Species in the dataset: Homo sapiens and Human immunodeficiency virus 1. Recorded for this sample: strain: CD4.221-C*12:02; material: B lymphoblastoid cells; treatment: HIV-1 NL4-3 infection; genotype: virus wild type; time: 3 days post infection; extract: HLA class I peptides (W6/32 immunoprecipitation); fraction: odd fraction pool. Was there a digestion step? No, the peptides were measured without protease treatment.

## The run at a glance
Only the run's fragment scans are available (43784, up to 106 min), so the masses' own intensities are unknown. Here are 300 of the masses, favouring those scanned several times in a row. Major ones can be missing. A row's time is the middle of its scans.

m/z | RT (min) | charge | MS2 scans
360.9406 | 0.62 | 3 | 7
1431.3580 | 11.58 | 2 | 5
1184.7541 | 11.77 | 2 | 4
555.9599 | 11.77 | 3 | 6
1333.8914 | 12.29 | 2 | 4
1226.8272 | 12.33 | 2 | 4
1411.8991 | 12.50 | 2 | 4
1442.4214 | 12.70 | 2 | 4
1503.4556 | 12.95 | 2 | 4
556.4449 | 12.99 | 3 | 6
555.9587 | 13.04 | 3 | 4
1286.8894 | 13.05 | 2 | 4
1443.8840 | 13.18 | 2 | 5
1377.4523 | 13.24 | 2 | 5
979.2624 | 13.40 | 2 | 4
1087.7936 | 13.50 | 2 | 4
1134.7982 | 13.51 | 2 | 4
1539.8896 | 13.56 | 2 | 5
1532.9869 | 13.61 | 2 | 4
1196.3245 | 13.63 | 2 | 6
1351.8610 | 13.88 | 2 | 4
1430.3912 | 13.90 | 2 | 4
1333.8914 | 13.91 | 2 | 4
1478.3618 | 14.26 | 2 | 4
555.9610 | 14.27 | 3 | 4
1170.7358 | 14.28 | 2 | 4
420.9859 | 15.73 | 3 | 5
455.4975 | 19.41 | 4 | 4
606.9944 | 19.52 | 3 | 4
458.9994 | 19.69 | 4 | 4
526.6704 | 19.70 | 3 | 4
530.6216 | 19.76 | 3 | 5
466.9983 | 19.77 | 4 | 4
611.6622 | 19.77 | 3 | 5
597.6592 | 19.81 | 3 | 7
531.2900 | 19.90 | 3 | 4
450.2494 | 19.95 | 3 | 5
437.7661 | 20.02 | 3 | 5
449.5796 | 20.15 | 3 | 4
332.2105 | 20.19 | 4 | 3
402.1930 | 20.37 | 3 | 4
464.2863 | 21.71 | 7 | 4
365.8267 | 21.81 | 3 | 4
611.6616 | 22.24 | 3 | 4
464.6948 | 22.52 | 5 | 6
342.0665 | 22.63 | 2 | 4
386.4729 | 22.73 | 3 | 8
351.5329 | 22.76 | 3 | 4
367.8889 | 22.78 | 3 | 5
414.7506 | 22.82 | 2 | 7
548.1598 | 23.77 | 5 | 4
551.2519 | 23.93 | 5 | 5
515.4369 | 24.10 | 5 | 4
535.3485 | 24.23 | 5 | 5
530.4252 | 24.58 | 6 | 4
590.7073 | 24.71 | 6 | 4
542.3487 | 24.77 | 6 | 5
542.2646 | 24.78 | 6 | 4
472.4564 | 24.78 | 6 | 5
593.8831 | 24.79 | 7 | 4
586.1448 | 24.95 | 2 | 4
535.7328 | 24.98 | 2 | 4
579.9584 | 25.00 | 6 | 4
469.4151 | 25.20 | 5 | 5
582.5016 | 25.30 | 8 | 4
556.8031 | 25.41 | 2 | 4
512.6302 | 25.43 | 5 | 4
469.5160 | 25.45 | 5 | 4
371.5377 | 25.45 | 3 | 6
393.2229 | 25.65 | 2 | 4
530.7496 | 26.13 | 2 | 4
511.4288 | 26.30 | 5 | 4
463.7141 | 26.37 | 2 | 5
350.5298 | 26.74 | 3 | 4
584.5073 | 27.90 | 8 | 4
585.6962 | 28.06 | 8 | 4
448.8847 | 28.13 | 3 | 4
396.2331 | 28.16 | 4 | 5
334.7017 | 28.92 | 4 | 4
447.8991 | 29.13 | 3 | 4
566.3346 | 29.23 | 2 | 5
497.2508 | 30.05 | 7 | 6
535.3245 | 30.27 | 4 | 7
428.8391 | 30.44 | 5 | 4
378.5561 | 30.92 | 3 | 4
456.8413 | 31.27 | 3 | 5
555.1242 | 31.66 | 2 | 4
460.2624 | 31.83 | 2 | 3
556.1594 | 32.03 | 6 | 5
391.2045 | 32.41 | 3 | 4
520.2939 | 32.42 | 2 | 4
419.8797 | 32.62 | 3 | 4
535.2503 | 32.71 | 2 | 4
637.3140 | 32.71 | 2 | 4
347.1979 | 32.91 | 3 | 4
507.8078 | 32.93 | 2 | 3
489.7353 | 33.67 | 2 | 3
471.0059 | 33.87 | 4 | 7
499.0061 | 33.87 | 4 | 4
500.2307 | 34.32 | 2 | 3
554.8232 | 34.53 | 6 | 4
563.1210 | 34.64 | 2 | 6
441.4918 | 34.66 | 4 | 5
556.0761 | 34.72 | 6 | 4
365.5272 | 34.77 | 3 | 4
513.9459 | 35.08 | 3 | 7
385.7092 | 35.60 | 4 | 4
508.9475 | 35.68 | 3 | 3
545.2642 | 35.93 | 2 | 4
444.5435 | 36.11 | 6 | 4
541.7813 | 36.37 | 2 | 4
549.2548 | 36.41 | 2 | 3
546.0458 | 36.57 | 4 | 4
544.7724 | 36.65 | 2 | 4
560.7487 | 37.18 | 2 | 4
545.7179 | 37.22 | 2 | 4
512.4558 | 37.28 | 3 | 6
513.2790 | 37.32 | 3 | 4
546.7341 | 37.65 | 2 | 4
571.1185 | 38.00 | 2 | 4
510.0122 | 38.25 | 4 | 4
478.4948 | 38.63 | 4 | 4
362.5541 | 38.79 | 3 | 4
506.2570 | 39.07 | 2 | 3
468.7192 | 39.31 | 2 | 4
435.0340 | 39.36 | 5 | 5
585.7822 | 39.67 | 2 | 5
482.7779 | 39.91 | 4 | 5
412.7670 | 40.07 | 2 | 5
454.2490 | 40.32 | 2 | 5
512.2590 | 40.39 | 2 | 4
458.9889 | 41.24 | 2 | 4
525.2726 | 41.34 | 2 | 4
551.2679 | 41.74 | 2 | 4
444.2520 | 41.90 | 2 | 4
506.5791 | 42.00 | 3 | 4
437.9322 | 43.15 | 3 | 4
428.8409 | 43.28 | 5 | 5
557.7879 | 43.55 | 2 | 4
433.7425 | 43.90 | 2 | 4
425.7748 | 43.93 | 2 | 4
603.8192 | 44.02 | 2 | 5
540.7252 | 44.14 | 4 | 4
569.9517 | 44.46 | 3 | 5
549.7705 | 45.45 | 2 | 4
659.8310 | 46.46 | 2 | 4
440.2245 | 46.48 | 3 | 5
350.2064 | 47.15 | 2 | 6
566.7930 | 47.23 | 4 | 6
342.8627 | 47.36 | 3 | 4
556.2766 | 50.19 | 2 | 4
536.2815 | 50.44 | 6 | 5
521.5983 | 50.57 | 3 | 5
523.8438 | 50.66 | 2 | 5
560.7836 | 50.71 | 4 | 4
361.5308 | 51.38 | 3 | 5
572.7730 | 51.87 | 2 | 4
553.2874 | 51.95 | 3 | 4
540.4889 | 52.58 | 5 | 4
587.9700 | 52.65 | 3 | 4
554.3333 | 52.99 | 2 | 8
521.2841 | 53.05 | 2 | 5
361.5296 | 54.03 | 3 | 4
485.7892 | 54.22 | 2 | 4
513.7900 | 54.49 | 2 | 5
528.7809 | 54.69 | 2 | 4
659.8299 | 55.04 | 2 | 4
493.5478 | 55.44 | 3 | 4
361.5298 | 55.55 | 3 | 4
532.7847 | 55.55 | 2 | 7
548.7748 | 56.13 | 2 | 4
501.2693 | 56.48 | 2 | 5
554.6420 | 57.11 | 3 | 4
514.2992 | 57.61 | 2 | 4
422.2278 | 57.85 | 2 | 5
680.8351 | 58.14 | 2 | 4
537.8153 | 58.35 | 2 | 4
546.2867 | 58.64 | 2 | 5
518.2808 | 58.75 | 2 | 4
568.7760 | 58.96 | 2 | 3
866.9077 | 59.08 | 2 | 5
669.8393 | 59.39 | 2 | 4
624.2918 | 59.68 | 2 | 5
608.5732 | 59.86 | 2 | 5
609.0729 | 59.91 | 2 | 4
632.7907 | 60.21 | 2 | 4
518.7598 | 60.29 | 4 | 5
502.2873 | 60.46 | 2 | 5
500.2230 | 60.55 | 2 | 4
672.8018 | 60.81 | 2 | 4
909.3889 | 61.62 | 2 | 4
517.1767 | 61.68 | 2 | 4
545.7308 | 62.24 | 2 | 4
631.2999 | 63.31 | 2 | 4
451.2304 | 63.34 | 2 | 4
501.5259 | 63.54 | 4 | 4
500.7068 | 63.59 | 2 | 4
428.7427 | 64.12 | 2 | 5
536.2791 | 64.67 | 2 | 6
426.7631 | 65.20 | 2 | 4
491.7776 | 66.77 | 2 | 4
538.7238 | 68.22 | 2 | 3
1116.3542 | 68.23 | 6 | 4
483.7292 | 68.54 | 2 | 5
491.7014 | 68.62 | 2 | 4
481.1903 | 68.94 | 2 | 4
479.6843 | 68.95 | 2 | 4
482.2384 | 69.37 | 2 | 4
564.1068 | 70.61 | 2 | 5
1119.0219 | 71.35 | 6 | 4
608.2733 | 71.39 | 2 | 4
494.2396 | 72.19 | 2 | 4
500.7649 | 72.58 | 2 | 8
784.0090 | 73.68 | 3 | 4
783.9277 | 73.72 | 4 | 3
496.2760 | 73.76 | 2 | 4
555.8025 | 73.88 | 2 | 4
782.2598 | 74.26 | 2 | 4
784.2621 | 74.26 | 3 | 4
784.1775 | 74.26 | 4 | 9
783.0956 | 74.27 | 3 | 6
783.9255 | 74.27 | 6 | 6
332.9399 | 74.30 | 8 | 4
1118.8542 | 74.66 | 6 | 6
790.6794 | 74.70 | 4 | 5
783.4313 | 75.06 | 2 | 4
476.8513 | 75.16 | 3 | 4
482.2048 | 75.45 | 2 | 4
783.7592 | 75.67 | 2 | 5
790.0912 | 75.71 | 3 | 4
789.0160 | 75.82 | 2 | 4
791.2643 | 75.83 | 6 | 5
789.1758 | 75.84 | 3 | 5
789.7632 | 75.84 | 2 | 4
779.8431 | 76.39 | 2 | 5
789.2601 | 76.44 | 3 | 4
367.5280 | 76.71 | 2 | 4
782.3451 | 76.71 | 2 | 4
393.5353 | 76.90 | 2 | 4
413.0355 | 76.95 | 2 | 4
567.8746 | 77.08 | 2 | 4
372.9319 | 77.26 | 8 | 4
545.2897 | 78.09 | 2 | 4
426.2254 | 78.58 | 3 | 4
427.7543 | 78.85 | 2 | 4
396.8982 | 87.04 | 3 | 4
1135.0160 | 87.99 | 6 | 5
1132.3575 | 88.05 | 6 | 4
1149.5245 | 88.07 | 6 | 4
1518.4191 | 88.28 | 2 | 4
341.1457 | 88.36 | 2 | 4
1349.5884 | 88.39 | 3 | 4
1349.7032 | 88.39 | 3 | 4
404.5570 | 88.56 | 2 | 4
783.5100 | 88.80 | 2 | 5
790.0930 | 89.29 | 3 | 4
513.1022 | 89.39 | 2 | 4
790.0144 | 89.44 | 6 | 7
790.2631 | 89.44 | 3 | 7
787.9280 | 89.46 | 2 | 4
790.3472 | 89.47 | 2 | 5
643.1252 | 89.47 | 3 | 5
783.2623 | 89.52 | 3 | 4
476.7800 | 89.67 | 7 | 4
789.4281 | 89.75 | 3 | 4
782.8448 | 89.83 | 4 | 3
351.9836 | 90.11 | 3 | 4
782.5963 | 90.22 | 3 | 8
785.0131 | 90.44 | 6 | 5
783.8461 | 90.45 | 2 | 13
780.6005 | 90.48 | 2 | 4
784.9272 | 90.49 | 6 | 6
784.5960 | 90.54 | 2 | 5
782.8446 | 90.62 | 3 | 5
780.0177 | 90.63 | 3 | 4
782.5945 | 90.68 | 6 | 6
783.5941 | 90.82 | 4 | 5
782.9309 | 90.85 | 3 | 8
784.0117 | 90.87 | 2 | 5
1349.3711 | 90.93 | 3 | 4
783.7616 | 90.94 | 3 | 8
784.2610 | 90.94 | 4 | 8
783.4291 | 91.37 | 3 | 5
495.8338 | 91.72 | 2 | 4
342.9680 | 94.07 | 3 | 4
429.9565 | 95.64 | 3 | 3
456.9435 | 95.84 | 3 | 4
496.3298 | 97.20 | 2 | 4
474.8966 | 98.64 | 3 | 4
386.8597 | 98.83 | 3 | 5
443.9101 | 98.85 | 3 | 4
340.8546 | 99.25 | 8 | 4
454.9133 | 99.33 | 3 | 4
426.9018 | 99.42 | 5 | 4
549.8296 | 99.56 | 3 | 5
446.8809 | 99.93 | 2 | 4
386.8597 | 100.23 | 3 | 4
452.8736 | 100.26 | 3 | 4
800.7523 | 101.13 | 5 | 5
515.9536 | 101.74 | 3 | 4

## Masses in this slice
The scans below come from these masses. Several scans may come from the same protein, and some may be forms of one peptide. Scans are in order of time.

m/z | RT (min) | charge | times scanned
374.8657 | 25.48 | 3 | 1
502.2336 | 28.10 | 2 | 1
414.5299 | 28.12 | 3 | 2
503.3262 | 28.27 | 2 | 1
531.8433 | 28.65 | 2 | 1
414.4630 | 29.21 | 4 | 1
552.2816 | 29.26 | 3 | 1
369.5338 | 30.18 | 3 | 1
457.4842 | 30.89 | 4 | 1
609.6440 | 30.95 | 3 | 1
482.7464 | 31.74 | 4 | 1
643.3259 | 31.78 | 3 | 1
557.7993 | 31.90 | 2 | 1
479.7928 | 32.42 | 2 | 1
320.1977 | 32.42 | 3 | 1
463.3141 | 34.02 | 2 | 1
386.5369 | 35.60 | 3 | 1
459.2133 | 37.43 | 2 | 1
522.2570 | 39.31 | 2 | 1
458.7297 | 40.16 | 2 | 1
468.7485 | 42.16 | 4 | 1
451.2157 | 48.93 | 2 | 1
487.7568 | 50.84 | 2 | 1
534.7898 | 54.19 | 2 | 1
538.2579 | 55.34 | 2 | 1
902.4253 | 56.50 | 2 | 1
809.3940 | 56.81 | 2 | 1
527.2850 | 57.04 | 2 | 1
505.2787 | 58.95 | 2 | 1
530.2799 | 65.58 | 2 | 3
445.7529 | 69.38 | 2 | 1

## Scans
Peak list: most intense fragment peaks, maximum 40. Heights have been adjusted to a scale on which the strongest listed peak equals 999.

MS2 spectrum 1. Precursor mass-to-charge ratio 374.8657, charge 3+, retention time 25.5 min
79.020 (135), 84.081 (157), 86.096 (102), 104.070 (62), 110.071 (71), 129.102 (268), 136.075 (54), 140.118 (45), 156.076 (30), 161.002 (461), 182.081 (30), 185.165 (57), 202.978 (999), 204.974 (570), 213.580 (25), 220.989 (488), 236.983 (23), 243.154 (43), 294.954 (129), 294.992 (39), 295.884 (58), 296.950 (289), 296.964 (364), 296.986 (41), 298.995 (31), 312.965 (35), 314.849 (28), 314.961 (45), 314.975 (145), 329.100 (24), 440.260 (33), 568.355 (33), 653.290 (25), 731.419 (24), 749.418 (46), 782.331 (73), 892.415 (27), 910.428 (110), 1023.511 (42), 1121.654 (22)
Fragment assignments: 653.290 (y5) | 782.331 (y6) | 910.428 (y7) | 1023.511 (y8) | 892.415 (y7-H2O) | 185.165 (a2) | 84.081 (imm K-NH3) | 86.096 (imm L/I)
ID: VIKETTREM[Oxidation]
P(correct): 0.90
From: Mitochondrial carrier homolog 2 (MTCH2, Q9Y6C9)

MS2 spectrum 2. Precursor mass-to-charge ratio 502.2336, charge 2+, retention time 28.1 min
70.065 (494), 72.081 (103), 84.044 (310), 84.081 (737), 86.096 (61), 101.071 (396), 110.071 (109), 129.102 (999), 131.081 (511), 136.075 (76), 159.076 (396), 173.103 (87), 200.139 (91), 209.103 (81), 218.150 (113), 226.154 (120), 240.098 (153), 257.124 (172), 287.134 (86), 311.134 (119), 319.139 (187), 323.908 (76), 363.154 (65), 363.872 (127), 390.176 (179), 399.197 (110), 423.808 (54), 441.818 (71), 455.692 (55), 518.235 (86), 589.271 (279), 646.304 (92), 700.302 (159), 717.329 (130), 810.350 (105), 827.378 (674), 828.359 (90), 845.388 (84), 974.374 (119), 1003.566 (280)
Fragment assignments: 319.139 (y2) | 390.176 (y3) | 518.235 (y4) | 589.271 (y5) | 717.329 (y6) | 845.388 (y7) | 159.076 (b2) | 287.134 (b3) | 700.302 (y6-NH3) | 828.359 (y7-NH3) | 131.081 (a2) | 399.197 (internal-AQQA) | 84.044 (imm Q-NH3) | 101.071 (imm Q) | 110.071 (imm H) | 136.075 (imm Y)
ID: SAQQAQAHY
P(correct): 0.99
From: Zinc finger matrin-type protein 3 (ZMAT3, Q9HA38)

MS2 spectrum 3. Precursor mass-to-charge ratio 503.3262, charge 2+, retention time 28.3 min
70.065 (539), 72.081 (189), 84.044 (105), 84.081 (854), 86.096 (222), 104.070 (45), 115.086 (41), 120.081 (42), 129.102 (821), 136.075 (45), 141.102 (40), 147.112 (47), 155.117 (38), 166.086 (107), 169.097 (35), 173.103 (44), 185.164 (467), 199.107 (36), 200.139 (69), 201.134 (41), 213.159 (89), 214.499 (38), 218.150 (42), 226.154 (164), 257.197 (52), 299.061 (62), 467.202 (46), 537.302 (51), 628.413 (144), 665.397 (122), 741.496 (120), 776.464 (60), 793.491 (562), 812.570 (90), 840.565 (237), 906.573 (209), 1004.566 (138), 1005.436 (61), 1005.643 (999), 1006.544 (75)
Fragment assignments: 166.086 (y1) | 537.302 (y5) | 665.397 (y6) | 793.491 (y7) | 906.573 (y8) | 213.159 (b2) | 741.496 (b7) | 840.565 (b8) | 776.464 (y7-NH3) | 185.164 (a2) | 812.570 (a8) | 1005.643 (precursor) | 72.081 (imm V) | 84.081 (imm K-NH3) | 86.096 (imm L/I) | 120.081 (imm F)
ID: VIKKKGSVF
P(correct): 0.99
From: Coiled-coil domain-containing protein 15 (CCDC15, Q0P6D6)

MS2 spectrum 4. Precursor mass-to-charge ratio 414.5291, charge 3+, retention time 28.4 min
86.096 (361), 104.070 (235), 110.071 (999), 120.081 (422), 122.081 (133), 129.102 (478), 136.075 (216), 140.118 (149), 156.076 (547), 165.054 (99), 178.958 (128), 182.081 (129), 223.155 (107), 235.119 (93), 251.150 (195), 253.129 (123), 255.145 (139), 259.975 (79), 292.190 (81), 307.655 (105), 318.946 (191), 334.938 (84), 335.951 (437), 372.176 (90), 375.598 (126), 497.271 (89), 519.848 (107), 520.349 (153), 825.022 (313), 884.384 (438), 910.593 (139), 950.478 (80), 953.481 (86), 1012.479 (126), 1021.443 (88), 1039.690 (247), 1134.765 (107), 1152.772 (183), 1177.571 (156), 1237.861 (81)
Fragment assignments: 156.076 (y1) | 253.129 (y2) | 251.150 (b2) | 307.655 (b5++) | 372.176 (b6++) | 235.119 (y2-H2O) | 223.155 (a2) | 86.096 (imm L/I) | 110.071 (imm H)
ID: HLPEHEVM[Oxidation]PH
P(correct): 0.99
From: CDK5 and ABL1 enzyme substrate 1 (CABLES1, Q8TDN4)

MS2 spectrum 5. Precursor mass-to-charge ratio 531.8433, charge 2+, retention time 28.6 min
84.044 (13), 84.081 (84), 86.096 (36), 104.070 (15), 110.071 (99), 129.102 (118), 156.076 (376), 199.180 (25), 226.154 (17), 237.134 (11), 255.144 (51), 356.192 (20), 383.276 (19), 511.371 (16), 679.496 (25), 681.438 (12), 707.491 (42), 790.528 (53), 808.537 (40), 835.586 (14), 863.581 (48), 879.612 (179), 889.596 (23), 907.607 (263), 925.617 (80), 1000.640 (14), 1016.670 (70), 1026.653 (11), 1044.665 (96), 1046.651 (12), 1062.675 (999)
Fragment assignments: 156.076 (y1) | 255.144 (y2) | 356.192 (y3) | 383.276 (b3) | 511.371 (b4) | 707.491 (b6) | 808.537 (b7) | 907.607 (b8) | 237.134 (y2-H2O) | 790.528 (b7-H2O) | 889.596 (b8-H2O) | 199.180 (a2) | 679.496 (a6) | 879.612 (a8) | 1062.675 (precursor) | 84.081 (imm K-NH3) | 86.096 (imm L/I) | 110.071 (imm H)
ID: IIRKPVTVH
P(correct): 0.99
From: Large ribosomal subunit protein eL19 (RPL19, P84098)

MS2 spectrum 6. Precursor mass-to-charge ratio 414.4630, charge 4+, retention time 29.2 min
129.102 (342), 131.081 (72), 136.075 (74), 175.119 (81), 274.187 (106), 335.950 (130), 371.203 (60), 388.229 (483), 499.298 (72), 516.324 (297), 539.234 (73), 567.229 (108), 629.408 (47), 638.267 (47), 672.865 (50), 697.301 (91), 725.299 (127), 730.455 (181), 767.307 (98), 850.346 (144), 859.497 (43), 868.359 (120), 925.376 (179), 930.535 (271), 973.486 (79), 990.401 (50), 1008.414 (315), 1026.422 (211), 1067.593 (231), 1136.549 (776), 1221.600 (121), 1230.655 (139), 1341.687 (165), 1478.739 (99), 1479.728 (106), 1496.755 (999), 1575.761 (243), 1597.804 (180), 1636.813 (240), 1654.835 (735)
Fragment assignments: 175.119 (y1) | 274.187 (y2) | 388.229 (y3) | 516.324 (y4) | 629.408 (y5) | 730.455 (y6) | 859.497 (y7) | 930.535 (y8) | 1067.593 (y9) | 1230.655 (y10) | 1496.755 (y12) | 1597.804 (y13) | 725.299 (b6) | 925.376 (b8) | 1026.422 (b9) | 371.203 (y3-NH3) | 499.298 (y4-NH3) | 1341.687 (y11-H2O) | 1478.739 (y12-H2O) | 1479.728 (y12-NH3) | 1008.414 (b9-H2O) | 131.081 (a2) | 697.301 (a6) | 1654.835 (precursor) | 567.229 (internal-HEYH) | 136.075 (imm Y)
ID: GTHEYHAETIKNVR
P(correct): 0.99
From: Pyruvate kinase PKM (PKM, P14618)

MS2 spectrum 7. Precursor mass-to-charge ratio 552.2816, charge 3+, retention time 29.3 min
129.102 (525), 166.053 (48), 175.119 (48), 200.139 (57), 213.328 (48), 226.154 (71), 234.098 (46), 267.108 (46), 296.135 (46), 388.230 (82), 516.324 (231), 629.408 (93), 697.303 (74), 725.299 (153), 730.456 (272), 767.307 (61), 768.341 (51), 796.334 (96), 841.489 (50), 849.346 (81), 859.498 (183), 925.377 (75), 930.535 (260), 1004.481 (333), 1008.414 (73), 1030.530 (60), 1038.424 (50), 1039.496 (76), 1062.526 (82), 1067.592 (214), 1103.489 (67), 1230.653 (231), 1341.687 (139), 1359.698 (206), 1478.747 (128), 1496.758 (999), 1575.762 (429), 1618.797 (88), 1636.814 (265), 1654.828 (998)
Same neutral mass as scan 6, at another charge and at about the same time. Shared peaks include that scan's y4, y5, y6, y7, y8, y9, y10 and y12.
Fragment assignments: 175.119 (y1) | 388.230 (y3) | 516.324 (y4) | 629.408 (y5) | 730.456 (y6) | 859.498 (y7) | 930.535 (y8) | 1067.592 (y9) | 1230.653 (y10) | 1359.698 (y11) | 1496.758 (y12) | 296.135 (b3) | 725.299 (b6) | 796.334 (b7) | 925.377 (b8) | 841.489 (y7-H2O) | 1341.687 (y11-H2O) | 1478.747 (y12-H2O) | 1008.414 (b9-H2O) | 697.303 (a6) | 768.341 (a7) | 1654.828 (precursor) | 267.108 (internal-HE)
ID: GTHEYHAETIKNVR
P(correct): 0.99
From: Pyruvate kinase PKM (PKM, P14618)

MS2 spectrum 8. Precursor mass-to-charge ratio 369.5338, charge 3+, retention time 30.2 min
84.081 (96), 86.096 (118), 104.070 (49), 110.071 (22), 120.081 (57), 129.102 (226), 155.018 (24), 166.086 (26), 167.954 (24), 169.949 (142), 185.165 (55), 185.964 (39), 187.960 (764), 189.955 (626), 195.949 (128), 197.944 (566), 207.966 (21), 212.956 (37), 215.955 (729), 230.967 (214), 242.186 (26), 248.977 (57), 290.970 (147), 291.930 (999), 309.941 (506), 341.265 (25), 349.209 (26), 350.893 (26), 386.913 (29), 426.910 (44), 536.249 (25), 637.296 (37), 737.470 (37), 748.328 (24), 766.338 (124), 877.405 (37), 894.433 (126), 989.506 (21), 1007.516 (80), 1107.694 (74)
Relative to scan 1, the neutral mass is about 16.00 Da lighter. Shifted by that mass: scan 1's y5 to 637.296, y6 to 766.338, y7 to 894.433, y8 to 1007.516.
Fragment assignments: 536.249 (y4) | 637.296 (y5) | 766.338 (y6) | 894.433 (y7) | 1007.516 (y8) | 748.328 (y6-H2O) | 877.405 (y7-NH3) | 989.506 (y8-H2O) | 185.165 (a2) | 84.081 (imm K-NH3) | 86.096 (imm L/I)
ID: VIKETTREM
P(correct): 0.90
From: Mitochondrial carrier homolog 2 (MTCH2, Q9Y6C9)

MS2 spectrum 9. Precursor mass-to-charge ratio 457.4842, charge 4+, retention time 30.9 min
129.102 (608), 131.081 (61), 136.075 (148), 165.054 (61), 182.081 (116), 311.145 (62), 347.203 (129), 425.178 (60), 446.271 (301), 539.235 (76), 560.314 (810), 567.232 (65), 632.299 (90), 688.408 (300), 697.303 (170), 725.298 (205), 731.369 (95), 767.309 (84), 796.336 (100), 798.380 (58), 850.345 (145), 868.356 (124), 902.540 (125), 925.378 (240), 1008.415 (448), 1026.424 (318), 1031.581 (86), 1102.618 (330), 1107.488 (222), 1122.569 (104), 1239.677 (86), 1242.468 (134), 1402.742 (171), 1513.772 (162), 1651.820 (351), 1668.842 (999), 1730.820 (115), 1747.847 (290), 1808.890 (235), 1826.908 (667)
Relative to scan 7, this peptide measures about 172.08 Da heavier. The peaks in common include that scan's b6, b7 and b8. Shifted by that mass: that scan's y1 to 347.203 (y3 here), y3 to 560.314 (y5 here), y4 to 688.408 (y6 here), y6 to 902.540 (y8 here), y7 to 1031.581 (y9 here).
Fragment assignments: 347.203 (y3) | 446.271 (y4) | 560.314 (y5) | 688.408 (y6) | 902.540 (y8) | 1031.581 (y9) | 1102.618 (y10) | 1239.677 (y11) | 1402.742 (y12) | 1668.842 (y14) | 425.178 (b4) | 725.298 (b6) | 796.336 (b7) | 925.378 (b8) | 1026.424 (b9) | 1513.772 (y13-H2O) | 1651.820 (y14-NH3) | 1008.415 (b9-H2O) | 131.081 (a2) | 697.303 (a6) | 1826.908 (precursor) | 567.232 (internal-HEYH) | 136.075 (imm Y)
ID: GTHEYHAETIKNVRTA
P(correct): 0.99
From: Pyruvate kinase PKM (PKM, P14618)

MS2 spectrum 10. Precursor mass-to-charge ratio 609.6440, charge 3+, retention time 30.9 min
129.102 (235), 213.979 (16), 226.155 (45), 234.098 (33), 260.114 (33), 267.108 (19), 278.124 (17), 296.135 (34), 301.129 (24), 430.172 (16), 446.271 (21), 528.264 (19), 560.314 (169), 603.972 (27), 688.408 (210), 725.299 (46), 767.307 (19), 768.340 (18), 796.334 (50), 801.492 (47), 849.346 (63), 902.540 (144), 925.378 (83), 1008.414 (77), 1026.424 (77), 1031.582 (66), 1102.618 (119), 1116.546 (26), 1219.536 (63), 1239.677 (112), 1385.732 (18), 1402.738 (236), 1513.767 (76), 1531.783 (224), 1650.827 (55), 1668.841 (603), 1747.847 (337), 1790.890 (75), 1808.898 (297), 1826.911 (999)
Same neutral mass as scan 9, at another charge and at about the same time. The peaks in common include that scan's y5, y6, y8, y9, y10, y11, y12 and y14.
Fragment assignments: 446.271 (y4) | 560.314 (y5) | 688.408 (y6) | 801.492 (y7) | 902.540 (y8) | 1031.582 (y9) | 1102.618 (y10) | 1239.677 (y11) | 1402.738 (y12) | 1531.783 (y13) | 1668.841 (y14) | 296.135 (b3) | 725.299 (b6) | 796.334 (b7) | 925.378 (b8) | 1026.424 (b9) | 1513.767 (y13-H2O) | 1650.827 (y14-H2O) | 278.124 (b3-H2O) | 1008.414 (b9-H2O) | 768.340 (a7) | 603.972 (precursor-NH3+++) | 1826.911 (precursor) | 267.108 (internal-HE) | 301.129 (internal-YH) | 430.172 (internal-HEY)
ID: GTHEYHAETIKNVRTA
P(correct): 0.99
From: Pyruvate kinase PKM (PKM, P14618)

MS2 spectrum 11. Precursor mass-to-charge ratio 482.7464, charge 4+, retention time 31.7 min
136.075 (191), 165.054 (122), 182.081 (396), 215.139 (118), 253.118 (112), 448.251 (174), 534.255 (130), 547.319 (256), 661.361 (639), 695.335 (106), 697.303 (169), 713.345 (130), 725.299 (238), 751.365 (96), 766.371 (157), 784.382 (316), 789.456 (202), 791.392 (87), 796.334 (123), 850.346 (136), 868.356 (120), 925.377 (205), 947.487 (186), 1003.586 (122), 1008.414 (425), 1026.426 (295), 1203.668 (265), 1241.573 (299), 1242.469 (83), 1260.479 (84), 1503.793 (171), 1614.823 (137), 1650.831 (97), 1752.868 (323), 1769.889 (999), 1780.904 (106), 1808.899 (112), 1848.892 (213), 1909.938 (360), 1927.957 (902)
Against scan 10, the neutral mass is about 101.05 Da heavier. The peaks in common include scan 10's b6, b7, b8 and b9. Shifted by that mass: scan 10's y4 to 547.319 (y5 here), y5 to 661.361 (y6 here), y6 to 789.456 (y7 here), y8 to 1003.586 (y9 here), y10 to 1203.668 (y11 here).
Fragment assignments: 448.251 (y4) | 547.319 (y5) | 661.361 (y6) | 789.456 (y7) | 1003.586 (y9) | 1203.668 (y11) | 1503.793 (y13) | 1769.889 (y15) | 725.299 (b6) | 796.334 (b7) | 925.377 (b8) | 1026.426 (b9) | 1808.899 (b16) | 1614.823 (y14-H2O) | 1752.868 (y15-NH3) | 1008.414 (b9-H2O) | 697.303 (a6) | 1780.904 (a16) | 1927.957 (precursor) | 215.139 (internal-TI) | 136.075 (imm Y)
ID: GTHEYHAETIKNVRTAT
P(correct): 0.99
From: Pyruvate kinase PKM (PKM, P14618)
Probable co-eluting peptide: SSKEPPSAY/2 at m/z 483.23, with 182.081 (y1) | 253.118 (y2) | 534.255 (y5) | 713.345 (b7) | 784.382 (b8) | 791.392 (y7)

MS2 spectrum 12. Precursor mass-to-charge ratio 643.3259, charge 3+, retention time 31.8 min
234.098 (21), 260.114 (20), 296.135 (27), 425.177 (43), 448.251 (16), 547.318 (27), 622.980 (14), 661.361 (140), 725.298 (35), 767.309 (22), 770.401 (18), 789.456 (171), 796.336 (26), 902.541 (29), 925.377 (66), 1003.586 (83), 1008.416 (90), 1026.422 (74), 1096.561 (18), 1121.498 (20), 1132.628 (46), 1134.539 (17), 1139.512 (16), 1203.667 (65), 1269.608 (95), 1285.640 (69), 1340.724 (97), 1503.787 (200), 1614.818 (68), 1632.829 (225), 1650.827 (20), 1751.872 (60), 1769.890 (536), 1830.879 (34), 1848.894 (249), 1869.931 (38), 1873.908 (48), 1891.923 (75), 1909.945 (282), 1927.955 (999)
Same neutral mass as scan 11, in a different charge state and at about the same time. Shared peaks include that scan's y4, y5, y6, y7, y9, y11, y13 and y15.
Fragment assignments: 448.251 (y4) | 547.318 (y5) | 661.361 (y6) | 789.456 (y7) | 902.541 (y8) | 1003.586 (y9) | 1132.628 (y10) | 1203.667 (y11) | 1340.724 (y12) | 1503.787 (y13) | 1632.829 (y14) | 1769.890 (y15) | 296.135 (b3) | 425.177 (b4) | 725.298 (b6) | 796.336 (b7) | 925.377 (b8) | 1026.422 (b9) | 1139.512 (b10) | 1614.818 (y14-H2O) | 1751.872 (y15-H2O) | 1008.416 (b9-H2O) | 1121.498 (b10-H2O) | 1927.955 (precursor)
ID: GTHEYHAETIKNVRTAT
P(correct): 0.99
From: Pyruvate kinase PKM (PKM, P14618)

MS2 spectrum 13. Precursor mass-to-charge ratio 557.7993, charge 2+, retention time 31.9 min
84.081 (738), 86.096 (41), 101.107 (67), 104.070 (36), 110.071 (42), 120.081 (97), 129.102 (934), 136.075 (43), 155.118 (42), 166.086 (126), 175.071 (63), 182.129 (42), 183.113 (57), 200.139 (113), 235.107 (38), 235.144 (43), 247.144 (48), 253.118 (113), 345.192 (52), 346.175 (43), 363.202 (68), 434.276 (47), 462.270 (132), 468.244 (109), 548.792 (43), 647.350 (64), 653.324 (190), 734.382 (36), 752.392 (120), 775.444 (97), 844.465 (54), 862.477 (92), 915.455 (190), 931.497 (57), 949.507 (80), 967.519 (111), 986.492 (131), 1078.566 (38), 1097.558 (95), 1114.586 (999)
Fragment assignments: 166.086 (y1) | 253.118 (y2) | 468.244 (y4) | 653.324 (y6) | 752.392 (y7) | 915.455 (y8) | 986.492 (y9) | 200.139 (b2) | 363.202 (b3) | 462.270 (b4) | 647.350 (b6) | 775.444 (b7) | 862.477 (b8) | 949.507 (b9) | 235.107 (y2-H2O) | 734.382 (y7-H2O) | 182.129 (b2-H2O) | 183.113 (b2-NH3) | 345.192 (b3-H2O) | 346.175 (b3-NH3) | 844.465 (b8-H2O) | 931.497 (b9-H2O) | 101.107 (a1) | 434.276 (a4) | 548.792 (precursor-H2O++) | 1114.586 (precursor) | 175.071 (internal-SS) | 84.081 (imm K-NH3) | 120.081 (imm F) | 136.075 (imm Y)
ID: KAYVGQKSSF
P(correct): 0.99
From: Filamin-A (FLNA, P21333)

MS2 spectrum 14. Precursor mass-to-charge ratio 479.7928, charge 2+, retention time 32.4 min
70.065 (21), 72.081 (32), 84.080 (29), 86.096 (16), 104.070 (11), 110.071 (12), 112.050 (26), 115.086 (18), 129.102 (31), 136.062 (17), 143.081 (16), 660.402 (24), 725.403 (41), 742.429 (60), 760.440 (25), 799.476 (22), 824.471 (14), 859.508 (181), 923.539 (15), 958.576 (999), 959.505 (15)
Fragment assignments: 660.402 (y6) | 143.081 (b2) | 742.429 (b7) | 799.476 (y7-NH3) | 725.403 (b7-NH3) | 824.471 (b8-NH3) | 115.086 (a2) | 958.576 (precursor) | 72.081 (imm V) | 86.096 (imm L/I)
ID: AARSSIRVV
P(correct): 0.90
From: Protein mono-ADP-ribosyltransferase PARP10 (PARP10, Q53GL7)

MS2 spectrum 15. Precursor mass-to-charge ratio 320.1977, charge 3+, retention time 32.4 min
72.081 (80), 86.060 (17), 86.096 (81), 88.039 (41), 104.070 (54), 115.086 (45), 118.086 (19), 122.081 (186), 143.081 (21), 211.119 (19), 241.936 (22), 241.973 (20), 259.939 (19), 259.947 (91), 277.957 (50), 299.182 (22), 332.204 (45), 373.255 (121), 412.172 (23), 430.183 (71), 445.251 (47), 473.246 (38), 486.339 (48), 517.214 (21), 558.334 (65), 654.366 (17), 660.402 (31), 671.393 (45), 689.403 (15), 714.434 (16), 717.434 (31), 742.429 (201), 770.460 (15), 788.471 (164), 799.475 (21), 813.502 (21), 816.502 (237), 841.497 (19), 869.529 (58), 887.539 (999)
The same neutral mass as scan 14, in a different charge state and at about the same time. The peaks in common include that scan's b2, b7 and y6.
Fragment assignments: 118.086 (y1) | 373.255 (y3) | 486.339 (y4) | 660.402 (y6) | 816.502 (y7) | 887.539 (y8) | 143.081 (b2) | 299.182 (b3) | 473.246 (b5) | 742.429 (b7) | 841.497 (b8) | 799.475 (y7-NH3) | 869.529 (y8-H2O) | 115.086 (a2) | 445.251 (a5) | 714.434 (a7) | 813.502 (a8) | 72.081 (imm V) | 86.096 (imm L/I)
ID: AARSSIRVV
P(correct): 0.99
From: Protein mono-ADP-ribosyltransferase PARP10 (PARP10, Q53GL7)

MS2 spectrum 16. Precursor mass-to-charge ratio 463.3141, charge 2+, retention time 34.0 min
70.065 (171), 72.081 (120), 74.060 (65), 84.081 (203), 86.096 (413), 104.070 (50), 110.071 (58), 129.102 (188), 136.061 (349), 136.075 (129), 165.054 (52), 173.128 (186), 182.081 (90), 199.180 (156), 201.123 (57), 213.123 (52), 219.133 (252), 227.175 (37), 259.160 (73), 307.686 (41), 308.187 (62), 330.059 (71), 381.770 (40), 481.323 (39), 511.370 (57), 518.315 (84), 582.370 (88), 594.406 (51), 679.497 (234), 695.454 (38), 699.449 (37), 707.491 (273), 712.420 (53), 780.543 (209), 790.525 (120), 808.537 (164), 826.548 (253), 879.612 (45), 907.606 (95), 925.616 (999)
Relative to scan 5, this peptide measures about 137.06 Da lighter. Shared peaks include that scan's b4, b6 and b7. Shifted by that mass: scan 5's y3 to 219.133 (y2 here).
Fragment assignments: 219.133 (y2) | 699.449 (y6) | 227.175 (b2) | 511.370 (b4) | 707.491 (b6) | 808.537 (b7) | 201.123 (y2-H2O) | 790.525 (b7-H2O) | 199.180 (a2) | 679.497 (a6) | 780.543 (a7) | 925.616 (precursor) | 481.323 (internal-RKPV) | 70.065 (imm P) | 72.081 (imm V) | 74.060 (imm T) | 84.081 (imm K-NH3) | 86.096 (imm L/I)
ID: IIRKPVTV
P(correct): 0.95
From: Large ribosomal subunit protein eL19 (RPL19, P84098)

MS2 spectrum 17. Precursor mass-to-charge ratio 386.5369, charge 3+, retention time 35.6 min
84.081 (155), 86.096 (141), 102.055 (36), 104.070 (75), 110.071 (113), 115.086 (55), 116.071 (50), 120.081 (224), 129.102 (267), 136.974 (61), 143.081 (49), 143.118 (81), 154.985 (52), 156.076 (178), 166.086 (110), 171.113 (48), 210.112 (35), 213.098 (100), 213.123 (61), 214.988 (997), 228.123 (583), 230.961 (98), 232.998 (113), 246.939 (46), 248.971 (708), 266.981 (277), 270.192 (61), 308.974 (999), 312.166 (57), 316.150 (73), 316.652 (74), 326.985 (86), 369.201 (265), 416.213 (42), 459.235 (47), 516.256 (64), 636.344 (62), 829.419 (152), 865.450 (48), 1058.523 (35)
Fragment assignments: 166.086 (y1) | 829.419 (y7) | 1058.523 (y10) | 171.113 (b2) | 143.118 (a2) | 84.081 (imm K-NH3) | 110.071 (imm H) | 120.081 (imm F)
ID: VAASPHKDSVF
P(correct): 0.90
From: Methylosome protein WDR77 (WDR77, Q9BQA1)

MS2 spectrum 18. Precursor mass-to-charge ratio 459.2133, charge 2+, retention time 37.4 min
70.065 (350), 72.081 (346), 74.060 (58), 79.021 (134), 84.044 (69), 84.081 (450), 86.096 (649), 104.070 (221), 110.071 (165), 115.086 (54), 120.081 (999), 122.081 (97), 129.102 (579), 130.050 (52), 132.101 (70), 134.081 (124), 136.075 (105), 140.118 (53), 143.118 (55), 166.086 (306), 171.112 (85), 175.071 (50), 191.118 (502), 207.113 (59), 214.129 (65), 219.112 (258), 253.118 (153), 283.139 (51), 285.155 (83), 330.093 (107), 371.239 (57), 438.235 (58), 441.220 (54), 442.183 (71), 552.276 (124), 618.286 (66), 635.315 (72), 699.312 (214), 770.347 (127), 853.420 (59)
Fragment assignments: 166.086 (y1) | 253.118 (y2) | 438.235 (y4) | 552.276 (y5) | 699.312 (y6) | 770.347 (y7) | 219.112 (b2) | 635.315 (y6-CH4SO) | 191.118 (a2) | 84.081 (imm K-NH3) | 120.081 (imm F)
ID: FAM[Oxidation]NGKSF
P(correct): 0.99
From: Polyamine-transporting ATPase 13A3 (ATP13A3, Q9H7F0)

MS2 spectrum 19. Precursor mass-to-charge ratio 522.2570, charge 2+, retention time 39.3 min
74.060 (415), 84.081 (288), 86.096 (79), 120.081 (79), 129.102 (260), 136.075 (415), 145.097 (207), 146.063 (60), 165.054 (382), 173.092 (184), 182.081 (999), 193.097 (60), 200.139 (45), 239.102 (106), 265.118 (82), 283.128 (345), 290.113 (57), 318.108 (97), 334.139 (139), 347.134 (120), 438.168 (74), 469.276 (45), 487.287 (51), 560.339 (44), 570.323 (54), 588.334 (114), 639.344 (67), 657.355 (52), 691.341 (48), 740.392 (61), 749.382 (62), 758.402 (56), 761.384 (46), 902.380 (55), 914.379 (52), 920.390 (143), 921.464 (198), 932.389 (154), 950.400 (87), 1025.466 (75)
Fragment assignments: 182.081 (y1) | 283.128 (y2) | 200.139 (b2) | 761.384 (b7) | 265.118 (y2-H2O) | 334.139 (internal-AFD) | 74.060 (imm T) | 84.081 (imm K-NH3) | 86.096 (imm L/I) | 120.081 (imm F) | 136.075 (imm Y)
ID: KAFDDIATY
P(correct): 0.90
From: Protein SSX1 (SSX1, Q16384)

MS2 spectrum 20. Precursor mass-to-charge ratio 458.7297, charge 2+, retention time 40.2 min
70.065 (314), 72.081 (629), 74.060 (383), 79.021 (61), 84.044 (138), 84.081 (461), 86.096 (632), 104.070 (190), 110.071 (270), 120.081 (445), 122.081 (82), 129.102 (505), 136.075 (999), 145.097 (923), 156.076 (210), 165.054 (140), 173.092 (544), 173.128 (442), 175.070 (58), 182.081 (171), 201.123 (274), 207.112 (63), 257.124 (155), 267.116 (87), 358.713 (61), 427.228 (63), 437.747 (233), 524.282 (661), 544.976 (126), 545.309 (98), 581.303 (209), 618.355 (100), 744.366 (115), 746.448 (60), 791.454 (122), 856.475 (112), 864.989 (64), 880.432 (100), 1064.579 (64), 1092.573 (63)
Fragment assignments: 156.076 (y1) | 257.124 (y2) | 427.228 (y4) | 524.282 (y5) | 581.303 (y6) | 744.366 (y7) | 173.092 (b2) | 74.060 (a1) | 145.097 (a2) | 70.065 (imm P) | 86.096 (imm L/I) | 110.071 (imm H) | 136.075 (imm Y)
ID: TAYGPGLTH
P(correct): 0.99
From: Filamin-A (FLNA, P21333)

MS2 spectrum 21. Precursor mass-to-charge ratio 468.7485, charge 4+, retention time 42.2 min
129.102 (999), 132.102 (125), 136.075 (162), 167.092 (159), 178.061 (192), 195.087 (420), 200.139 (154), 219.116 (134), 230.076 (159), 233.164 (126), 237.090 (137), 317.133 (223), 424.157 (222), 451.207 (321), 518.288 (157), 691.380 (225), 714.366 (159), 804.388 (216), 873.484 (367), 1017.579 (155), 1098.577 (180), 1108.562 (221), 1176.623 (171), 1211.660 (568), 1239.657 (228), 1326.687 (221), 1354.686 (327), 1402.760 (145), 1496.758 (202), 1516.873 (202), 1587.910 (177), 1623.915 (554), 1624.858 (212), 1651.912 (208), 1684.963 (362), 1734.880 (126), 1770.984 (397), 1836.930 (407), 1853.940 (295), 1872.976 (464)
Fragment assignments: 518.288 (y5) | 195.087 (b2) | 424.157 (b4) | 1239.657 (b11) | 1354.686 (b12) | 1496.758 (b14) | 1624.858 (b15) | 1108.562 (b10-H2O) | 167.092 (a2) | 1211.660 (a11) | 1326.687 (a12)
ID: GHDNISARKFLDAAKQT
P(correct): 0.90
From: Regulator of MON1-CCZ1 complex (RMC1, Q96DM3)

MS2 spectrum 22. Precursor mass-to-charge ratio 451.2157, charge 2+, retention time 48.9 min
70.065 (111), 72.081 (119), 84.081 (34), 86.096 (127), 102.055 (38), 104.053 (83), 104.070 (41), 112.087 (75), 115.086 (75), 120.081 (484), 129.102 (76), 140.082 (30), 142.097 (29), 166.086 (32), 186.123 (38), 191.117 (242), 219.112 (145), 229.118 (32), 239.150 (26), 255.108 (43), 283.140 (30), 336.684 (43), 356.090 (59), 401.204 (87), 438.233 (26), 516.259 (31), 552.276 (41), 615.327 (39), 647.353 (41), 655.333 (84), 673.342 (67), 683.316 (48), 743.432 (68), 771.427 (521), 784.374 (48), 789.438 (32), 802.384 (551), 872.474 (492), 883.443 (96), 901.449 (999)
Compared with scan 18, this peptide measures about 16.00 Da lighter. Shared peaks include scan 18's b2, y1, y4 and y5. Moved by the same mass: scan 18's y6 to 683.316.
Fragment assignments: 166.086 (y1) | 438.233 (y4) | 552.276 (y5) | 683.316 (y6) | 219.112 (b2) | 191.117 (a2) | 84.081 (imm K-NH3) | 104.053 (imm M) | 120.081 (imm F)
ID: FAMNGKSF
P(correct): 0.98
From: Polyamine-transporting ATPase 13A3 (ATP13A3, Q9H7F0)

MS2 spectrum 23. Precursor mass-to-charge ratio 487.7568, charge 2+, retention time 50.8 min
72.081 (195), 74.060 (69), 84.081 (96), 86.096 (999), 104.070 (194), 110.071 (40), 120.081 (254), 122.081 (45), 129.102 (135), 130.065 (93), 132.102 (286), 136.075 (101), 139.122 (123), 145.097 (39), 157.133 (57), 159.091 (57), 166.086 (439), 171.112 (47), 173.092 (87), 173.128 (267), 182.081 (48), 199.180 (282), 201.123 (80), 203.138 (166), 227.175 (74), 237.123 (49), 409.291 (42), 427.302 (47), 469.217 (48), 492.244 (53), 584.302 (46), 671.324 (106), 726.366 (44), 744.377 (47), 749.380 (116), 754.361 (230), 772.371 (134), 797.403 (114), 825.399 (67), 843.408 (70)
Fragment assignments: 132.102 (y1) | 203.138 (y2) | 671.324 (b6) | 772.371 (b7) | 843.408 (b8) | 754.361 (b7-H2O) | 825.399 (b8-H2O) | 744.377 (a7) | 74.060 (imm T) | 86.096 (imm L/I) | 159.091 (imm W)
ID: AARGWETAI
P(correct): 0.90
From: Serine/threonine-protein kinase D2 (PRKD2, Q9BZL6)

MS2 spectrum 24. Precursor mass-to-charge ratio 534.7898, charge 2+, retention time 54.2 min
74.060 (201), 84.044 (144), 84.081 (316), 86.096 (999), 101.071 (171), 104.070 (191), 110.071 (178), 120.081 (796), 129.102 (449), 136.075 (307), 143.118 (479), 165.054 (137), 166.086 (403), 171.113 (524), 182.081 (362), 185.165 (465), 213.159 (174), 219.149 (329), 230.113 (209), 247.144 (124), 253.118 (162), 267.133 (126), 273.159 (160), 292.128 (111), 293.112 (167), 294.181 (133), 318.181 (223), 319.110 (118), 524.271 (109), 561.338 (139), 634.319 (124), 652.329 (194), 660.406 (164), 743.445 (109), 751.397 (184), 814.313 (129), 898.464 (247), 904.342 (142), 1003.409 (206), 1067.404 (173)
Fragment assignments: 166.086 (y1) | 294.181 (y2) | 524.271 (y4) | 652.329 (y5) | 751.397 (y6) | 898.464 (y7) | 171.113 (b2) | 318.181 (b3) | 634.319 (y5-H2O) | 143.118 (a2) | 74.060 (imm T) | 84.044 (imm E-H2O) | 84.081 (imm K-NH3) | 101.071 (imm Q) | 120.081 (imm F)
ID: VAFVQTEKF
P(correct): 0.99
From: N-acyl-aromatic-L-amino acid amidohydrolase (carboxylate-forming) (ACY3, Q96HD9)

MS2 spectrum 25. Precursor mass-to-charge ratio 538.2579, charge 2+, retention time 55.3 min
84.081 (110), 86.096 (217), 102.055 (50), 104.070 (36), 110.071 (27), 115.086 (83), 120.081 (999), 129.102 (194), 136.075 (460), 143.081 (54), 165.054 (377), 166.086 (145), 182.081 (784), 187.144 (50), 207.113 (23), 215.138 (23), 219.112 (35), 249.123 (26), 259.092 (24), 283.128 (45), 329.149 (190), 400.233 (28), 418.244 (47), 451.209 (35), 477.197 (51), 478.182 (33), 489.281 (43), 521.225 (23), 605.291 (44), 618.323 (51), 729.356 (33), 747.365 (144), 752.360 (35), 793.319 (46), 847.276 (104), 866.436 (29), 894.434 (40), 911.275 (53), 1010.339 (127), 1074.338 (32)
Fragment assignments: 182.081 (y1) | 329.149 (y2) | 143.081 (b2) | 418.244 (b4) | 489.281 (b5) | 618.323 (b6) | 747.365 (b7) | 894.434 (b8) | 400.233 (b4-H2O) | 729.356 (b7-H2O) | 115.086 (a2) | 866.436 (a8) | 219.112 (internal-FA) | 259.092 (internal-EE) | 477.197 (internal-FAEE) | 84.081 (imm K-NH3) | 102.055 (imm E) | 120.081 (imm F) | 136.075 (imm Y)
ID: AAKFAEEFY
P(correct): 0.99
From: Cell division cycle-associated 7-like protein (CDCA7L, Q96GN5)

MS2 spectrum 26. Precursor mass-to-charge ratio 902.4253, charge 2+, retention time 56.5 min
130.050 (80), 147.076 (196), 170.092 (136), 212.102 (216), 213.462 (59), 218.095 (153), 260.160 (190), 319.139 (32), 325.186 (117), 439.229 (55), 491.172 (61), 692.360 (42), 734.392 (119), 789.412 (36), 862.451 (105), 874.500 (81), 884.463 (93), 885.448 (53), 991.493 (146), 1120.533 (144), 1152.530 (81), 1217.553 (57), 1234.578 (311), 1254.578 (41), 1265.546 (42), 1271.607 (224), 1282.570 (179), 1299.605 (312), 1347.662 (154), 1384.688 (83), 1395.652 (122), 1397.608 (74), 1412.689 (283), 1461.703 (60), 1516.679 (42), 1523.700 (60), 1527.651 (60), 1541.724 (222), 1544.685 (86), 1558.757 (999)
Fragment assignments: 147.076 (y1) | 260.160 (y2) | 734.392 (y6) | 862.451 (y7) | 991.493 (y8) | 1120.533 (y9) | 1234.578 (y10) | 1347.662 (y11) | 1461.703 (y12) | 1558.757 (y13) | 1397.608 (b12) | 1544.685 (b13) | 130.050 (y1-NH3) | 1217.553 (y10-NH3) | 1541.724 (y13-NH3) | 1527.651 (b13-NH3) | 218.095 (a2) | 212.102 (internal-PN) | 319.139 (internal-NGF) | 325.186 (internal-PNL) | 439.229 (internal-PNLN)
ID: NMPNLNEEQRNGFIQ
P(correct): 0.99
From: Immunoglobulin G-binding protein A (spa, P38507, Staphylococcus aureus), a common contaminant

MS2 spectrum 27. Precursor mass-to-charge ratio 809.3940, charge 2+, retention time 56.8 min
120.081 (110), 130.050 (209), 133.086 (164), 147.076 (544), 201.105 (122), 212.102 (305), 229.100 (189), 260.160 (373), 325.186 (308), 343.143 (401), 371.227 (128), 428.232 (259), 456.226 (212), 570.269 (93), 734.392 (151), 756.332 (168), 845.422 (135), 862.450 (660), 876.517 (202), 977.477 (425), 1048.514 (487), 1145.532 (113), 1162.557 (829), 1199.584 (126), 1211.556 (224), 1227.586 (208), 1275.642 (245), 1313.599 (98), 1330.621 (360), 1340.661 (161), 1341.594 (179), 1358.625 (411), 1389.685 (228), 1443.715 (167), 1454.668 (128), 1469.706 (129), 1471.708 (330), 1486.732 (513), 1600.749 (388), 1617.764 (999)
Fragment assignments: 147.076 (y1) | 260.160 (y2) | 734.392 (y6) | 862.450 (y7) | 977.477 (y8) | 1048.514 (y9) | 1162.557 (y10) | 1275.642 (y11) | 1389.685 (y12) | 1486.732 (y13) | 229.100 (b2) | 343.143 (b3) | 456.226 (b4) | 570.269 (b5) | 756.332 (b7) | 1211.556 (b11) | 1358.625 (b12) | 1471.708 (b13) | 130.050 (y1-NH3) | 845.422 (y7-NH3) | 1145.532 (y10-NH3) | 1469.706 (y13-NH3) | 1341.594 (b12-NH3) | 201.105 (a2) | 428.232 (a4) | 1330.621 (a12) | 1443.715 (a13) | 212.102 (internal-PN) | 325.186 (internal-PNL) | 120.081 (imm F)
ID: MPNLNADQRNGFIQ
P(correct): 0.99
From: Immunoglobulin G-binding protein A (spa, P38507, Staphylococcus aureus), a common contaminant

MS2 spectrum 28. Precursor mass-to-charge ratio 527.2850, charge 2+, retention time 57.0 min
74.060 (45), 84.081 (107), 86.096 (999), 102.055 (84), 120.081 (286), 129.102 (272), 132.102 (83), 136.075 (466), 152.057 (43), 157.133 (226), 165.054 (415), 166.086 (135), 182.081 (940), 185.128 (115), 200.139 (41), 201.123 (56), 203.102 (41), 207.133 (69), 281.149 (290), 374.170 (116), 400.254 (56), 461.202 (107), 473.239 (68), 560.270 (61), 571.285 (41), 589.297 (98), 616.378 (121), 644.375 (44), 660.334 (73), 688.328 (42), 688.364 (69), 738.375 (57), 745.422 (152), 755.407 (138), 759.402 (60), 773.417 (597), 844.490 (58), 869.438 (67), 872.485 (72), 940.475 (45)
Fragment assignments: 182.081 (y1) | 281.149 (y2) | 869.438 (y7) | 940.475 (y8) | 185.128 (b2) | 400.254 (b4) | 644.375 (b6) | 773.417 (b7) | 872.485 (b8) | 755.407 (b7-H2O) | 157.133 (a2) | 616.378 (a6) | 745.422 (a7) | 844.490 (a8) | 200.139 (internal-AK) | 374.170 (internal-PFE) | 461.202 (internal-SPFE) | 473.239 (internal-PFEV) | 84.081 (imm K-NH3) | 86.096 (imm L/I) | 102.055 (imm E) | 120.081 (imm F) | 136.075 (imm Y)
ID: IAKSPFEVY
P(correct): 0.99
From: Filamin-A (FLNA, P21333)

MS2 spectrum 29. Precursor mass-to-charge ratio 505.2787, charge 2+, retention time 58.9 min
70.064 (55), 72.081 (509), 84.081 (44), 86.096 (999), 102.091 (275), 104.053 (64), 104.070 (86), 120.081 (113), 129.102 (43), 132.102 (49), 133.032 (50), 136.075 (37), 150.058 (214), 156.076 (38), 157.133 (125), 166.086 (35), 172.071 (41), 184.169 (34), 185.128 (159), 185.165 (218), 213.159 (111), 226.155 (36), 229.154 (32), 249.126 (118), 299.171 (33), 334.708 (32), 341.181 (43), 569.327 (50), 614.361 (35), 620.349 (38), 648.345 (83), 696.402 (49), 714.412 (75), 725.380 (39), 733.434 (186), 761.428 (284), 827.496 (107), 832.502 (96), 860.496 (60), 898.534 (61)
Fragment assignments: 150.058 (y1) | 249.126 (y2) | 648.345 (b6) | 761.428 (b7) | 860.496 (b8) | 620.349 (a6) | 733.434 (a7) | 832.502 (a8) | 185.165 (internal-LV-CO) | 213.159 (internal-LV) | 72.081 (imm V) | 86.096 (imm L/I) | 104.053 (imm M) | 120.081 (imm F)
ID: FSRGSILVM
P(correct): 0.65
From: Zinc finger and SCAN domain-containing protein 2 (ZSCAN2, Q7Z7L9), if the peptide is right

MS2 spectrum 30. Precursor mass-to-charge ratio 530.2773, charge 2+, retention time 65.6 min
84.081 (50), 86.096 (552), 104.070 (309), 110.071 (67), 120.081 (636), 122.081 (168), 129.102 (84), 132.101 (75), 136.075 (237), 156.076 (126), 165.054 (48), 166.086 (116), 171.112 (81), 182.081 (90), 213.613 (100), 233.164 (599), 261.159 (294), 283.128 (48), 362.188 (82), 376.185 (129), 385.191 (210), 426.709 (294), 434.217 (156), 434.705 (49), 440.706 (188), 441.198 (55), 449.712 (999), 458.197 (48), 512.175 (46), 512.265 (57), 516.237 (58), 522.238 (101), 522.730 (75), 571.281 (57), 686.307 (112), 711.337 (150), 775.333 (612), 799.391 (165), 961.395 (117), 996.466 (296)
Fragment assignments: 156.076 (y1) | 458.197 (y4) | 571.281 (y5) | 686.307 (y6) | 799.391 (y7) | 261.159 (b2) | 233.164 (a2) | 86.096 (imm L/I) | 110.071 (imm H) | 120.081 (imm F)
ID: FLIDLNSTH
P(correct): 0.99
From: Nuclear inhibitor of protein phosphatase 1 (PPP1R8, Q12972)

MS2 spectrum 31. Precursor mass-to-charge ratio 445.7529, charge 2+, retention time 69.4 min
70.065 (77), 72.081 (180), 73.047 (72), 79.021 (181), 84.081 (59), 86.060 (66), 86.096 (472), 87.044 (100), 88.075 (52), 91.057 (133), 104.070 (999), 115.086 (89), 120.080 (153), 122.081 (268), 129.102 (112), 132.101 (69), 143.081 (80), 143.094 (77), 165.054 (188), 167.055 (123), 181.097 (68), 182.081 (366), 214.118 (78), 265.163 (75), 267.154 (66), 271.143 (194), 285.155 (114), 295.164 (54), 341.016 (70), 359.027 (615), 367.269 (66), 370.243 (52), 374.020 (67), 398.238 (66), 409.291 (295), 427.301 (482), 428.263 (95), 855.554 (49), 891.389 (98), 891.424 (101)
Fragment assignments: 182.081 (y1) | 295.164 (y2) | 143.081 (b2) | 214.118 (b3) | 285.155 (b4) | 398.238 (b5) | 115.086 (a2) | 370.243 (a5) | 70.065 (imm P) | 86.096 (imm L/I)
ID: AAAALPTLY
P(correct): 0.99
From: CUGBP Elav-like family member 2 (CELF2, O95319) (or a close relative)

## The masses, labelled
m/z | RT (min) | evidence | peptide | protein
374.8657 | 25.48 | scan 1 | VIKETTREM[Oxidation] | MTCH2
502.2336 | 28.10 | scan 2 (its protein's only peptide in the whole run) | SAQQAQAHY | ZMAT3 (rests on one peptide)
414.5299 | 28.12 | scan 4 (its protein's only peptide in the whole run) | HLPEHEVM[Oxidation]PH | CABLES1 (rests on one peptide)
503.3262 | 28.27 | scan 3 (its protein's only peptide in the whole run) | VIKKKGSVF | CCDC15 (rests on one peptide)
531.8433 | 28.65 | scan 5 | IIRKPVTVH | RPL19
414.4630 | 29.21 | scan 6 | GTHEYHAETIKNVR | PKM
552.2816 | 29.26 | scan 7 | GTHEYHAETIKNVR | PKM
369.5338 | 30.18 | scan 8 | VIKETTREM | MTCH2
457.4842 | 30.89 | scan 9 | GTHEYHAETIKNVRTA | PKM
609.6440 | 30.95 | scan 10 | GTHEYHAETIKNVRTA | PKM
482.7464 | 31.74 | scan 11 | GTHEYHAETIKNVRTAT | PKM
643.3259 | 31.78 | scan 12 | GTHEYHAETIKNVRTAT | PKM
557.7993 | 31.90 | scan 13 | KAYVGQKSSF | FLNA
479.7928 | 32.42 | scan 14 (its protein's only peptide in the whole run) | AARSSIRVV | PARP10 (rests on one peptide)
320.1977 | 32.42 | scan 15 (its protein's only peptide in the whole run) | AARSSIRVV | PARP10 (rests on one peptide)
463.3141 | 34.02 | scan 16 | IIRKPVTV | RPL19
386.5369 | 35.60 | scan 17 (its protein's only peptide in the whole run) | VAASPHKDSVF | WDR77 (rests on one peptide)
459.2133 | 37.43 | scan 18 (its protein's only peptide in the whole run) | FAM[Oxidation]NGKSF | ATP13A3 (rests on one peptide)
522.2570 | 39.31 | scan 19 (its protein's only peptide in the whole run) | KAFDDIATY | SSX1 (rests on one peptide)
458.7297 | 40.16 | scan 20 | TAYGPGLTH | FLNA
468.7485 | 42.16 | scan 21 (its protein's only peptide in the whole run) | GHDNISARKFLDAAKQT | RMC1 (rests on one peptide)
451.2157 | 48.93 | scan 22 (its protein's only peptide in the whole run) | FAMNGKSF | ATP13A3 (rests on one peptide)
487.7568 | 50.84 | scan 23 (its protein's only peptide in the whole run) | AARGWETAI | PRKD2 (rests on one peptide)
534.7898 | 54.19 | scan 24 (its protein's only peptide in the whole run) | VAFVQTEKF | ACY3 (rests on one peptide)
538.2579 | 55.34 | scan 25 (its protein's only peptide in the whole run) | AAKFAEEFY | CDCA7L (rests on one peptide)
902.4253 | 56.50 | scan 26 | NMPNLNEEQRNGFIQ | spa of Staphylococcus aureus, a contaminant
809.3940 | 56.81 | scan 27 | MPNLNADQRNGFIQ | spa of Staphylococcus aureus, a contaminant
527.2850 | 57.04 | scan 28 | IAKSPFEVY | FLNA
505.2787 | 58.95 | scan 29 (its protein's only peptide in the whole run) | FSRGSILVM (uncertain) | ZSCAN2, if the peptide is right (rests on one peptide)
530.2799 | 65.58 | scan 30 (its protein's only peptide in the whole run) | FLIDLNSTH | PPP1R8 (rests on one peptide)
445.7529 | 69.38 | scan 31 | AAAALPTLY | CELF2 (or a close relative)

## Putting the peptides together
- Scans 5 and 16: 2 peptides of Large ribosomal subunit protein eL19 (RPL19, P84098). These scans cover residues 50-58 of its 196 residues.
- Scans 6, 7, 9, 10, 11 and 12: 3 peptides of Pyruvate kinase PKM (PKM, P14618). These scans cover residues 79-95 of its 531 residues.
- Scans 13, 20 and 28: 3 peptides of Filamin-A (FLNA, P21333). These scans cover residues 365-373, 1869-1877 and 2569-2578 of its 2647 residues.
- Scans 26 and 27: 2 peptides of Immunoglobulin G-binding protein A (spa, P38507, Staphylococcus aureus), a common contaminant. These scans cover residues 53-66 and 113-127 of its 508 residues.